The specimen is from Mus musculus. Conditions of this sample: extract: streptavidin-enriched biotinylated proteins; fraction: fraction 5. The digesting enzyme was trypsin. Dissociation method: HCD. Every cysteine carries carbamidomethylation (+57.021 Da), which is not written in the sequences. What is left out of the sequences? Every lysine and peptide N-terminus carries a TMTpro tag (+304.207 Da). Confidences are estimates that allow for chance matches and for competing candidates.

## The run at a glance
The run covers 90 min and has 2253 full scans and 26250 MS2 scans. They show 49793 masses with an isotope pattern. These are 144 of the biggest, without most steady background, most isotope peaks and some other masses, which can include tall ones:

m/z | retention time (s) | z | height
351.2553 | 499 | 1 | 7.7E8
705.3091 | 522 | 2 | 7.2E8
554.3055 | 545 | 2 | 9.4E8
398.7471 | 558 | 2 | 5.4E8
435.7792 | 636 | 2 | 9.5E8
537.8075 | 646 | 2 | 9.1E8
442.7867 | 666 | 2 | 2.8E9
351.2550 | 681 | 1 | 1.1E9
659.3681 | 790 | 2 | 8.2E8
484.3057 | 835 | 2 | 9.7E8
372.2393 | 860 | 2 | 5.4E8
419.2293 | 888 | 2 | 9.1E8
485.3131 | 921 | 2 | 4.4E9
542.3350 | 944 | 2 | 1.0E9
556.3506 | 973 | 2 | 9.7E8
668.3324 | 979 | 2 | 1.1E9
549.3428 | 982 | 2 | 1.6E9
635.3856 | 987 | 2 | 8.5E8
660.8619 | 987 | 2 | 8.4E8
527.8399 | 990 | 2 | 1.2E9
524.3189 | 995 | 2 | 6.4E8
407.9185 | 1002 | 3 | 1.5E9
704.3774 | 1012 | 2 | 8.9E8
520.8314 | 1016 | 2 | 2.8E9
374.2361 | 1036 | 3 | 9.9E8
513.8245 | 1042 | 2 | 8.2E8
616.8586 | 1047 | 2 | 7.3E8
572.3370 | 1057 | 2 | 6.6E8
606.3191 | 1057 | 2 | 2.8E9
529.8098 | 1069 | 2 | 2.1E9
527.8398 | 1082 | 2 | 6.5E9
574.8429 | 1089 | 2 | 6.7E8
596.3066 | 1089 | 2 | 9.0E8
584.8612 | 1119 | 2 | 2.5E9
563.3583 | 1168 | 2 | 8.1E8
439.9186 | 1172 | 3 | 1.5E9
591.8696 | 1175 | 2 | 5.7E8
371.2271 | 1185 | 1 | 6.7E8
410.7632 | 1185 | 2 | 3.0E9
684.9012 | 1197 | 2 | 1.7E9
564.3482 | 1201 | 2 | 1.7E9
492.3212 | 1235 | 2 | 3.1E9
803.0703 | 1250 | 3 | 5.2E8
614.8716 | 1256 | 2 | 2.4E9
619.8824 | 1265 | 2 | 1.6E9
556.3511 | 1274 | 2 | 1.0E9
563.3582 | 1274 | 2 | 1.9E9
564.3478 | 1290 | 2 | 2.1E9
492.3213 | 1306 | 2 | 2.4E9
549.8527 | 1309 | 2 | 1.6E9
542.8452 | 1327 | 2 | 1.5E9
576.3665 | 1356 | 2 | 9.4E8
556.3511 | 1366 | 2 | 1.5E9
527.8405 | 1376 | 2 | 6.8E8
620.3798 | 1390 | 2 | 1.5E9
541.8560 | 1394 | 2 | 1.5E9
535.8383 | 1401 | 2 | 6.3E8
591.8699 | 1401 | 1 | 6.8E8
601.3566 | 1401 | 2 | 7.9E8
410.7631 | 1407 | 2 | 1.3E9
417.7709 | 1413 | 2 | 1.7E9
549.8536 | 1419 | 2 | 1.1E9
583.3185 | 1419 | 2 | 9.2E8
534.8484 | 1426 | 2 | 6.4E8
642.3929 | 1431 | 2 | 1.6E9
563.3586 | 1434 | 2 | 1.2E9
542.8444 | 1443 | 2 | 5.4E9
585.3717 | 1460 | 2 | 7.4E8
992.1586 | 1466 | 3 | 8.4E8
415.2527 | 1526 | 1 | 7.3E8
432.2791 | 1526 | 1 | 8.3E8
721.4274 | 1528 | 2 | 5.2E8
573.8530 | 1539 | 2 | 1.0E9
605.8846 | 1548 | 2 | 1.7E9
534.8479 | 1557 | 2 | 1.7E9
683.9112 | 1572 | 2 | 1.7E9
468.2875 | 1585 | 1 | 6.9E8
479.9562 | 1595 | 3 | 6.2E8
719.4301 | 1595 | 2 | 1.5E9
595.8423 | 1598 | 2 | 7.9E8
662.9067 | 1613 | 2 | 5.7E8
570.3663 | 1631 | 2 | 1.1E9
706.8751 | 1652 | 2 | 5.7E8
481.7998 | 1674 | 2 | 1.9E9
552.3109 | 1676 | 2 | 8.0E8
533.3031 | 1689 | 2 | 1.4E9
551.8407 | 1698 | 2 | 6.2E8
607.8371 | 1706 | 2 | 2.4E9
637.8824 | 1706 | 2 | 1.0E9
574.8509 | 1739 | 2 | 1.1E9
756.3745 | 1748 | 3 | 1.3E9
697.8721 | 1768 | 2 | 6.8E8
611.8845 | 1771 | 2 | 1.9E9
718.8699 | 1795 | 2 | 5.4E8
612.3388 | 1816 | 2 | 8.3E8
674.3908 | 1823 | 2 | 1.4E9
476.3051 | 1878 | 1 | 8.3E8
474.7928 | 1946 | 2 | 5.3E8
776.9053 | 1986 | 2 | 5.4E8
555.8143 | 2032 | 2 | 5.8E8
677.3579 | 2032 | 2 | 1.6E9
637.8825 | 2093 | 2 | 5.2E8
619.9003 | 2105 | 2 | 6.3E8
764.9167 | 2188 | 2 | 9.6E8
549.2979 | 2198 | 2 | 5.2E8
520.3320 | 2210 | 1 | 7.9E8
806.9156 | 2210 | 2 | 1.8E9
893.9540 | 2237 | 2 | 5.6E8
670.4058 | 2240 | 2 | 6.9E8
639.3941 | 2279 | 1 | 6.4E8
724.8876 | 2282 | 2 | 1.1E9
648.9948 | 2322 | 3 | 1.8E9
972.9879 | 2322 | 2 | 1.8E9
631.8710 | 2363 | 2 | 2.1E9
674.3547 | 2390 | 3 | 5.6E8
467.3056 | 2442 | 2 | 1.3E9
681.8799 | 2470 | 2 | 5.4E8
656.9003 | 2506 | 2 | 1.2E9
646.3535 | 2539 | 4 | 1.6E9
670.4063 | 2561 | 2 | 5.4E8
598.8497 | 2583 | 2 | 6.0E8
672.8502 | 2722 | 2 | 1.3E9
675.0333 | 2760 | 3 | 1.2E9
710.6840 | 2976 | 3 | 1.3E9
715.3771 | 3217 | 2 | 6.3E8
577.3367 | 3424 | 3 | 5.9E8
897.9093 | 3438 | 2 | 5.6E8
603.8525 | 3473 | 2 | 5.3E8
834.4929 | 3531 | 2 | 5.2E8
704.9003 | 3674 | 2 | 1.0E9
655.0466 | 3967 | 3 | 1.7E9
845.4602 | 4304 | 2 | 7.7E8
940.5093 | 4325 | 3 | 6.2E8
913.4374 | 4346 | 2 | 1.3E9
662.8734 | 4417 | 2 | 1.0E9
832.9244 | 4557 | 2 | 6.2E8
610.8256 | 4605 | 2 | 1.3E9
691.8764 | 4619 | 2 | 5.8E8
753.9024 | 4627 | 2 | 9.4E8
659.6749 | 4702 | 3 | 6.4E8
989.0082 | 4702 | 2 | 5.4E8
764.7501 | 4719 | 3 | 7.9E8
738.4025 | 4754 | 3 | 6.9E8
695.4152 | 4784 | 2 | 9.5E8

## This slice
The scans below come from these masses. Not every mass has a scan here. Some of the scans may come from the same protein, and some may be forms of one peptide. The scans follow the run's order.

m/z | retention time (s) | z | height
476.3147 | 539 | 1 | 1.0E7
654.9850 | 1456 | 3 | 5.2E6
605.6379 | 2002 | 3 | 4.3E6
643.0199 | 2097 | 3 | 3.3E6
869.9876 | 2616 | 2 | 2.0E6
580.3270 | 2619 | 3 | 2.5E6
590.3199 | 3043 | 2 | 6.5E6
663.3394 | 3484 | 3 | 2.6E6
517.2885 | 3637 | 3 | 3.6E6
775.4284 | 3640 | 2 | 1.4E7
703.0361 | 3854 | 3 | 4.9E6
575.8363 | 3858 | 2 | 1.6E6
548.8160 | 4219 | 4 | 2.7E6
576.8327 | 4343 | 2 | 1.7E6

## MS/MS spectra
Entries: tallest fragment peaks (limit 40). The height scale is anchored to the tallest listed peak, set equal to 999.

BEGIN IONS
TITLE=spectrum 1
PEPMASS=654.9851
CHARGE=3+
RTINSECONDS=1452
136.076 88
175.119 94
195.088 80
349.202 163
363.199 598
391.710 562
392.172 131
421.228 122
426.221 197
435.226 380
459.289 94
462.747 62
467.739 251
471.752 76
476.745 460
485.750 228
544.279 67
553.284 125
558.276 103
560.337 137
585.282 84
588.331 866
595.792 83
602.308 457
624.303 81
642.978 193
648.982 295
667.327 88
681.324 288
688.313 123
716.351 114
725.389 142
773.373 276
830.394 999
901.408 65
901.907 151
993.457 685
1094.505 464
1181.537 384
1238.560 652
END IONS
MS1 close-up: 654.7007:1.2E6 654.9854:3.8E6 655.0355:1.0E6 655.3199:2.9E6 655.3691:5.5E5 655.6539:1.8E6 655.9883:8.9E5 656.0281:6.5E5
Likeliest peptide: PGEHGSTYGGNPLGCR [very strong]
From: Ornithine aminotransferase, mitochondrial (Oat, P29758)
Matched peaks: 830.394 = y8 | 588.331 = b3 | 993.457 = y9 | 1238.560 = y12 | 363.199 = b4^2 | 391.710 = b5^2 | 1094.505 = y10 | 476.745 = b7-H2O^2 | 602.308 = y5 | 1181.537 = y11 | 435.226 = b6^2 | 648.982 = precursor-H2O^3 | 681.324 = b11^2 | 773.373 = y7 | 485.750 = b7^2 | 426.221 = b6-H2O^2 | 725.389 = b4 | 560.337 = a3 | 392.172 = y3 | 688.313 = y13^2 | 716.351 = y6 | 558.276 = b8-H2O^2 | 459.289 = b2 | 175.119 = y1 | 136.076 = imm(Y) | 585.282 = y5-NH3 | 595.792 = b9^2 | 624.303 = b10^2 | 195.088 = internal-HG

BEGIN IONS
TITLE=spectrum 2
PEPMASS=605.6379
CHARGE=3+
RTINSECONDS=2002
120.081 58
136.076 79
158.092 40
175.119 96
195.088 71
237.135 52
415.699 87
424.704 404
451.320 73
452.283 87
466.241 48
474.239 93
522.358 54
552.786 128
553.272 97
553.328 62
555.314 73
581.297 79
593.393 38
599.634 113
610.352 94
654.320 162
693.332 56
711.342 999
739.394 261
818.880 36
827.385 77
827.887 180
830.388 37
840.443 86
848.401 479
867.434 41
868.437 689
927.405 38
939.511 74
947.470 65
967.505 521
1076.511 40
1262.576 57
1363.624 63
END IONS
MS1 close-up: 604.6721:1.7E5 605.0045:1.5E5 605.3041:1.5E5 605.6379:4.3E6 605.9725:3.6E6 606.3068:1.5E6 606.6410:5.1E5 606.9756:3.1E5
Likeliest peptide: FTGEEVHGTSGSFR [very strong]
From: HECT domain E3 ubiquitin protein ligase 4 (Hectd4, E9Q2E4)
Matched peaks: 711.342 = y7 | 868.437 = b5 | 967.505 = b6 | 848.401 = y8 | 424.704 = y8^2 | 739.394 = b4 | 654.320 = y6 | 552.786 = b7^2 | 599.634 = precursor-H2O^3 | 553.272 = y5 | 175.119 = y1 | 610.352 = b3 | 474.239 = y9^2 | 452.283 = b1 | 415.699 = y8-H2O^2 | 840.443 = a5 | 581.297 = b8^2 | 939.511 = a6 | 195.088 = internal-HG | 947.470 = y9 | 1363.624 = y13 | 553.328 = b2 | 120.081 = imm(F) | 1262.576 = y12 | 693.332 = y7-H2O | 237.135 = internal-VH | 466.241 = y4 | 1076.511 = y10 | 158.092 = y1-NH3 | 830.388 = y8-H2O

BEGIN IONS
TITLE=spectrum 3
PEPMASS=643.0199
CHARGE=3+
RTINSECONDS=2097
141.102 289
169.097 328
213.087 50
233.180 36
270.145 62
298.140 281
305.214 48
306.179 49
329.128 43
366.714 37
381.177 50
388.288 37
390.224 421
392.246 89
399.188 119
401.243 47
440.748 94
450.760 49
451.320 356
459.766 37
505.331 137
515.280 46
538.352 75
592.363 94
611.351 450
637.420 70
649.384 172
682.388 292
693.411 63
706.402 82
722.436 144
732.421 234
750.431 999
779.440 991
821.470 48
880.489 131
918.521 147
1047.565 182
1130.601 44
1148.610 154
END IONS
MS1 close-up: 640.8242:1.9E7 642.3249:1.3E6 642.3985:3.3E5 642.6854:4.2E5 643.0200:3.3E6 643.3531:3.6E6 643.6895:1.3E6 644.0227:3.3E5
Likeliest peptide: SISGTPAETPACK [very strong]
From: HECT domain E3 ubiquitin protein ligase 4 (Hectd4, E9Q2E4)
Matched peaks: 750.431 = b5 | 779.440 = y4 | 611.351 = y2 | 390.224 = y4^2 | 451.320 = y1 | 169.097 = internal-PA | 682.388 = y3 | 141.102 = internal-PA-CO | 298.140 = internal-PAE | 732.421 = b5-H2O | 1047.565 = b8 | 649.384 = b4 | 1148.610 = b9 | 918.521 = b7 | 722.436 = a5 | 505.331 = b2 | 880.489 = y5 | 399.188 = internal-TPAE | 592.363 = b3 | 440.748 = y5^2 | 392.246 = b1 | 270.145 = internal-TPA | 306.179 = y2^2 | 305.214 = cleaved tag | 1130.601 = b9-H2O | 329.128 = internal-PAC

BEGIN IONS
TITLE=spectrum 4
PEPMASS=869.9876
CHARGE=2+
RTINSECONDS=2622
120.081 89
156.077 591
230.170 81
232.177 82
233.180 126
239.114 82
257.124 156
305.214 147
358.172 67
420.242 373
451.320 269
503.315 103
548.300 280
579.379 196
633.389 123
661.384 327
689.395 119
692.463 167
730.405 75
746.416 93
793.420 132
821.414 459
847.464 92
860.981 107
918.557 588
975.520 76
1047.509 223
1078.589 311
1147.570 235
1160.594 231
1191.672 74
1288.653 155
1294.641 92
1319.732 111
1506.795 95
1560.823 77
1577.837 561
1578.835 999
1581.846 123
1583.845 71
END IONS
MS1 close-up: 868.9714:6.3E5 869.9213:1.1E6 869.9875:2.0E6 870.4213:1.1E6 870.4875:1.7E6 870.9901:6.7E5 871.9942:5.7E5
Likeliest peptide: DQICPEIQK [very strong]
From: HECT domain E3 ubiquitin protein ligase 4 (Hectd4, E9Q2E4)
Matched peaks: 918.557 = y5 | 821.414 = b4 | 420.242 = b1 | 661.384 = b3 | 1078.589 = y6 | 548.300 = b2 | 451.320 = y1 | 1160.594 = b7 | 1047.509 = b6 | 579.379 = y2 | 692.463 = y3 | 1288.653 = b8 | 305.214 = cleaved tag | 793.420 = a4 | 633.389 = a3 | 1319.732 = y8 | 860.981 = precursor-H2O^2 | 1191.672 = y7

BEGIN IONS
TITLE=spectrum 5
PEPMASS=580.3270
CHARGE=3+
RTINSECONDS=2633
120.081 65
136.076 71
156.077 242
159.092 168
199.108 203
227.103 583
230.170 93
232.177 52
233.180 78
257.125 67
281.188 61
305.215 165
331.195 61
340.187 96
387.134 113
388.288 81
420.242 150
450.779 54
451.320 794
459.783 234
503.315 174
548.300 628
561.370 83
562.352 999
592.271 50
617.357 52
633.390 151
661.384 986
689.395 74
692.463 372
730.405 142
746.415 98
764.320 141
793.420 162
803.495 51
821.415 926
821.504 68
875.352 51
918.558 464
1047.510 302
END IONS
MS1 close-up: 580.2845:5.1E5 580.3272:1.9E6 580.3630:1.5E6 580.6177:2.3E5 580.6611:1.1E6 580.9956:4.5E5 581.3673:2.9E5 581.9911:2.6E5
Same neutral mass as scan 4, in a different charge state and at about the same time. Recurring here: that scan's b1, b2, b3, b4, b6, y1, y3 and y5.
Likeliest peptide: DQICPEIQK [very strong]
From: HECT domain E3 ubiquitin protein ligase 4 (Hectd4, E9Q2E4)
Matched peaks: 562.352 = y2-NH3 | 661.384 = b3 | 821.415 = b4 | 451.320 = y1 | 548.300 = b2 | 227.103 = internal-PE | 918.558 = y5 | 692.463 = y3 | 1047.510 = b6 | 459.783 = y5^2 | 199.108 = internal-PE-CO | 305.215 = cleaved tag | 793.420 = a4 | 633.390 = a3 | 420.242 = b1 | 387.134 = internal-CPE | 340.187 = internal-PEI | 561.370 = y2-H2O | 821.504 = y4 | 450.779 = y5-H2O^2 | 803.495 = y4-H2O

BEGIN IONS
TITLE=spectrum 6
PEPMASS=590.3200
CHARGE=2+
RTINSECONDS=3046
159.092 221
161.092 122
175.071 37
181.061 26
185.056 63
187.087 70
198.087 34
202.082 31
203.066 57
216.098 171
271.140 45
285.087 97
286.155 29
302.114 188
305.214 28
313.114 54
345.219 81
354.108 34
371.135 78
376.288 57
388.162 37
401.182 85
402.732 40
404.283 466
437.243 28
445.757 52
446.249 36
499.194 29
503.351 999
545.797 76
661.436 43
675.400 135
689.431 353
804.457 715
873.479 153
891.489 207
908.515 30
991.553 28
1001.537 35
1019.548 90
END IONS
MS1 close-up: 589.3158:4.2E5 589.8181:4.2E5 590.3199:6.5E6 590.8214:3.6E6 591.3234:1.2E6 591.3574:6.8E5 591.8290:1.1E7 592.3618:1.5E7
Likeliest peptide: VVWDSQAA [very strong]
From: Chitinase domain-containing protein 1 (Chid1, Q922Q9)
Matched peaks: 503.351 = b2 | 804.457 = b4 | 404.283 = b1 | 689.431 = b3 | 159.092 = imm(W) | 891.489 = b5 | 302.114 = internal-WD | 216.098 = internal-SQ | 873.479 = b5-H2O | 161.092 = y2 | 1019.548 = b6 | 401.182 = internal-VWD | 185.056 = internal-DS-H2O | 203.066 = internal-DS | 376.288 = a1 | 271.140 = y3-H2O | 661.436 = a3 | 175.071 = internal-DS-CO | 1001.537 = b6-H2O | 198.087 = internal-SQ-H2O | 286.155 = internal-VW | 991.553 = a6 | 305.214 = cleaved tag

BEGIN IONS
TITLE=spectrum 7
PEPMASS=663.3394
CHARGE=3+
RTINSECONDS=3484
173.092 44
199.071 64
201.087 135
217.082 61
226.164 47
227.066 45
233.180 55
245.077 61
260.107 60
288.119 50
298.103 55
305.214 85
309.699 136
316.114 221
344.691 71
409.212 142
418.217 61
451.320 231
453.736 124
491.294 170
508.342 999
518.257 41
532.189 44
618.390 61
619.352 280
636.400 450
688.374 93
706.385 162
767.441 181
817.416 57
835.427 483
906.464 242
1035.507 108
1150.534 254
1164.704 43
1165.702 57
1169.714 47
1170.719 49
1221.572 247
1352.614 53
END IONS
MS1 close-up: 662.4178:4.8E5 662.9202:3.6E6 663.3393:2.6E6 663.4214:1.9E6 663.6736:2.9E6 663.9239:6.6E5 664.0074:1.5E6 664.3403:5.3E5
Likeliest peptide: WQSEAEDAMQGK [very strong]
From: HECT domain E3 ubiquitin protein ligase 4 (Hectd4, E9Q2E4)
Matched peaks: 508.342 = y2 | 835.427 = b4 | 636.400 = y3 | 619.352 = b2 | 1150.534 = b7 | 1221.572 = b8 | 906.464 = b5 | 451.320 = y1 | 316.114 = internal-AED | 767.441 = y4 | 491.294 = b1 | 706.385 = b3 | 201.087 = internal-EA | 1035.507 = b6 | 688.374 = b3-H2O | 305.214 = cleaved tag | 199.071 = internal-SE-H2O | 245.077 = internal-ED | 618.390 = y3-H2O | 217.082 = internal-SE | 260.107 = internal-MQ | 817.416 = b4-H2O | 298.103 = internal-AED-H2O | 1352.614 = b9 | 288.119 = internal-SEA | 226.164 = y1^2 | 227.066 = internal-ED-H2O | 173.092 = internal-EA-CO

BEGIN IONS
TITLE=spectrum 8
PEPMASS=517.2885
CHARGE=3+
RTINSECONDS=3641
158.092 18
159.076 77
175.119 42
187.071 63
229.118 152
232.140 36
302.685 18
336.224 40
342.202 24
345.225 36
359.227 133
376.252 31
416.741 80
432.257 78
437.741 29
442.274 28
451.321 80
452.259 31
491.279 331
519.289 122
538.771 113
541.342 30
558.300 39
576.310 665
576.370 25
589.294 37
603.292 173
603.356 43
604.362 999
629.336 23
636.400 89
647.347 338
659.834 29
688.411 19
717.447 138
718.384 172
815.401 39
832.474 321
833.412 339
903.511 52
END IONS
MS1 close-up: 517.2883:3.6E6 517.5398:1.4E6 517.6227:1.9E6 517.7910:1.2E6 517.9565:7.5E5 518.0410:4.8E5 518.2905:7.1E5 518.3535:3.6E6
Likeliest peptide: ADLIDAAGSSLGR [very strong]
From: HECT domain E3 ubiquitin protein ligase 4 (Hectd4, E9Q2E4)
Matched peaks: 604.362 = b3 | 576.310 = y6 | 833.412 = y9 | 647.347 = y7 | 491.279 = b2 | 832.474 = b5 | 718.384 = y8 | 229.118 = internal-DL | 717.447 = b4 | 519.289 = y5 | 432.257 = y4 | 159.076 = internal-DA-CO | 187.071 = internal-DA | 903.511 = b6 | 175.119 = y1 | 558.300 = y6-H2O | 815.401 = y9-H2O | 345.225 = y3 | 232.140 = y2 | 376.252 = b1 | 576.370 = a3 | 342.202 = internal-DLI | 629.336 = y7-H2O | 158.092 = y1-NH3

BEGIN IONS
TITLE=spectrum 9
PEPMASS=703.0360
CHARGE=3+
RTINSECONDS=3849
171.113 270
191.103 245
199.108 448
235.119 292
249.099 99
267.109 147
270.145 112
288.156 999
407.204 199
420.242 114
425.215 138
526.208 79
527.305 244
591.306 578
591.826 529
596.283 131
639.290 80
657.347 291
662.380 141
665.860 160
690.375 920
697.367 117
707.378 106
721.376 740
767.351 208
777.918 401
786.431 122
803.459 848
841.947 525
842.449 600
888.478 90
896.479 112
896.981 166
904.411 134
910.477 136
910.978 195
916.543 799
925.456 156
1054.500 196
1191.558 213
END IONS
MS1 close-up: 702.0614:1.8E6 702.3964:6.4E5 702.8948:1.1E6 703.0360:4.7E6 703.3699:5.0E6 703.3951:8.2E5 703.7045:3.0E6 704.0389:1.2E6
Likeliest peptide: DGNVLLHEMQIQHPTA [very strong]
From: T-complex protein 1 subunit zeta (Cct6a, P80317) (or a close relative)
Matched peaks: 288.156 = y3 | 690.375 = b4 | 803.459 = b5 | 916.543 = b6 | 721.376 = b10^2 | 842.449 = b12^2 isotope | 591.306 = b3 | 591.826 = b8^2 | 841.947 = b12^2 | 199.108 = internal-PT | 777.918 = b11^2 | 235.119 = internal-HP | 657.347 = b9^2 | 171.113 = internal-PT-CO | 191.103 = y2 | 527.305 = b7^2 | 1191.558 = y10 | 407.204 = y4-H2O | 1054.500 = y9 | 910.978 = b13^2 isotope | 925.456 = y8 | 267.109 = internal-HE | 662.380 = a4 | 425.215 = y4 | 910.477 = b13^2 | 596.283 = y10^2 | 786.431 = b5-NH3 | 697.367 = precursor-NH3^3 | 420.242 = b1 | 270.145 = y3-H2O | 249.099 = internal-HE-H2O | 526.208 = internal-HEMQ

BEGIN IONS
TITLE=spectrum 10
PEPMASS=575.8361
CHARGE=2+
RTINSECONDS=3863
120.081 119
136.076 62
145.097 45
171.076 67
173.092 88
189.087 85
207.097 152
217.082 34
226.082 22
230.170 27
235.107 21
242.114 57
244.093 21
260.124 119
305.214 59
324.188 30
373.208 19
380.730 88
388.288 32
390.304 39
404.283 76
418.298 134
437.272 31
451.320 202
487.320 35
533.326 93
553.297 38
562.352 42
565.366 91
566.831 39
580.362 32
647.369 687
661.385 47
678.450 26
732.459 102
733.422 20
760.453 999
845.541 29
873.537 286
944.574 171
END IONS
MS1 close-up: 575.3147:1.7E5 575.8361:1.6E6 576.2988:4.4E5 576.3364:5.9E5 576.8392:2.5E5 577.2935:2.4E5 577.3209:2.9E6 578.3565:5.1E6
Likeliest peptide: VENLLATS [very strong]
From: Rho GTPase-activating protein 5 (Arhgap5, P97393)
Matched peaks: 760.453 = b4 | 647.369 = b3 | 873.537 = b5 | 944.574 = b6 | 207.097 = y2 | 260.124 = y3-H2O | 732.459 = a4 | 533.326 = b2 | 173.092 = internal-AT | 189.087 = y2-H2O | 404.283 = b1 | 305.214 = cleaved tag | 145.097 = internal-AT-CO | 566.831 = precursor-H2O^2 | 845.541 = a5 | 226.082 = internal-EN-H2O | 244.093 = internal-EN | 373.208 = y4-H2O

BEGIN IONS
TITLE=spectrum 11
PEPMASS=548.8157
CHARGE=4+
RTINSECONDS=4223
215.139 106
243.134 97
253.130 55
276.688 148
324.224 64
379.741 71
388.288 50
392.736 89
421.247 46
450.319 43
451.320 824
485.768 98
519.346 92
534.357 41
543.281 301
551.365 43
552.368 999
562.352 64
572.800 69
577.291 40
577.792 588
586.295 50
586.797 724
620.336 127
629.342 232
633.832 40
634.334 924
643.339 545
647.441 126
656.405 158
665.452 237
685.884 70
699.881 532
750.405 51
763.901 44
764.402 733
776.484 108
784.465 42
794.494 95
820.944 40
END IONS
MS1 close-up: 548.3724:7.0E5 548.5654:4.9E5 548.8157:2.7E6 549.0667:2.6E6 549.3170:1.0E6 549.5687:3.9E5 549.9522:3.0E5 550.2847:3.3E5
Likeliest peptide: TLHQGEDSLLELTK [very strong]
From: HECT domain E3 ubiquitin protein ligase 4 (Hectd4, E9Q2E4)
Matched peaks: 552.368 = y2 | 634.334 = b9-H2O^2 | 451.320 = y1 | 764.402 = b11^2 | 586.797 = b8^2 | 577.792 = b8-H2O^2 | 643.339 = b9^2 | 699.881 = b10^2 | 543.281 = b7^2 | 665.452 = y3 | 656.405 = b3 | 276.688 = y2^2 | 647.441 = y3-H2O | 776.484 = y4-H2O | 215.139 = internal-LT | 485.768 = b6^2 | 243.134 = internal-LE | 794.494 = y4 | 519.346 = b2 | 392.736 = b4^2 | 324.224 = y3-H2O^2 | 421.247 = b5^2 | 784.465 = b4 | 534.357 = y2-H2O | 820.944 = b12^2

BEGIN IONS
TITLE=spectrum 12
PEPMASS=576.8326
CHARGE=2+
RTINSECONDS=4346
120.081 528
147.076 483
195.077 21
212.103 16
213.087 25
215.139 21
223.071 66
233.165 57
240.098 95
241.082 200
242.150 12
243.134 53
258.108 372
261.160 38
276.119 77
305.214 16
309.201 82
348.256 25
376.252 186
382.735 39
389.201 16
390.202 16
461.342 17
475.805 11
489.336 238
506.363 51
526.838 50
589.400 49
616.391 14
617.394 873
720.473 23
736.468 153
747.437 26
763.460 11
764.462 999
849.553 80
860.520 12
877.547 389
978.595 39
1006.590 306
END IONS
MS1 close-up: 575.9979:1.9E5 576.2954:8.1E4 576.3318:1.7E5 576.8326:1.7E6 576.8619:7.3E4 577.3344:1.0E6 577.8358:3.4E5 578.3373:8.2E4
Likeliest peptide: ALQFLEQ [very strong]
From: T-complex protein 1 subunit zeta (Cct6a, P80317)
Matched peaks: 764.462 = b4 | 617.394 = b3 | 120.081 = imm(F) | 147.076 = y1 | 877.547 = b5 | 258.108 = y2-H2O | 1006.590 = b6 | 489.336 = b2 | 376.252 = b1 | 736.468 = a4 | 849.553 = a5 | 276.119 = y2 | 233.165 = internal-FL-CO | 243.134 = internal-LE | 589.400 = a3 | 978.595 = a6 | 261.160 = internal-FL | 747.437 = b4-NH3 | 348.256 = a1 | 215.139 = internal-LE-CO | 461.342 = a2 | 390.202 = internal-FLE | 389.201 = y3 | 305.214 = cleaved tag | 242.150 = internal-LQ | 860.520 = b5-NH3

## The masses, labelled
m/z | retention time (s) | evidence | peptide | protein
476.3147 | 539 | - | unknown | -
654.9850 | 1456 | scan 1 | PGEHGSTYGGNPLGCR | Oat
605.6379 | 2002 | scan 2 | FTGEEVHGTSGSFR | Hectd4
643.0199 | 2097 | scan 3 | SISGTPAETPACK | Hectd4
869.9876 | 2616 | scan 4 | DQICPEIQK | Hectd4
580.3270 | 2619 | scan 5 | DQICPEIQK | Hectd4
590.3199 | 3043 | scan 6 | VVWDSQAA | Chid1
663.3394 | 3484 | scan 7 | WQSEAEDAMQGK | Hectd4
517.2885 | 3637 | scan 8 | ADLIDAAGSSLGR | Hectd4
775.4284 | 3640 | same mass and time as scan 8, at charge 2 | ADLIDAAGSSLGR | Hectd4
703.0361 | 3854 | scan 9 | DGNVLLHEMQIQHPTA | Cct6a (or a close relative)
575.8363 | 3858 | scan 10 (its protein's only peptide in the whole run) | VENLLATS | Arhgap5 (rests on one peptide)
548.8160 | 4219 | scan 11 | TLHQGEDSLLELTK | Hectd4
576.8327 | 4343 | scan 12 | ALQFLEQ | Cct6a

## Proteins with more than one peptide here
- Scans 2, 3, 4, 5, 7, 8 and 11: 6 peptides of HECT domain E3 ubiquitin protein ligase 4 (Hectd4, E9Q2E4). These scans cover residues 584-596, 762-770, 1391-1402, 1496-1508, 2966-2979 and 4062-4075 of its 4418 residues.
- Scans 9 and 12: 2 peptides of T-complex protein 1 subunit zeta (Cct6a, P80317). These scans cover residues 59-74 and 130-136 of its 531 residues. 1 of the peptides could also come from a close relative.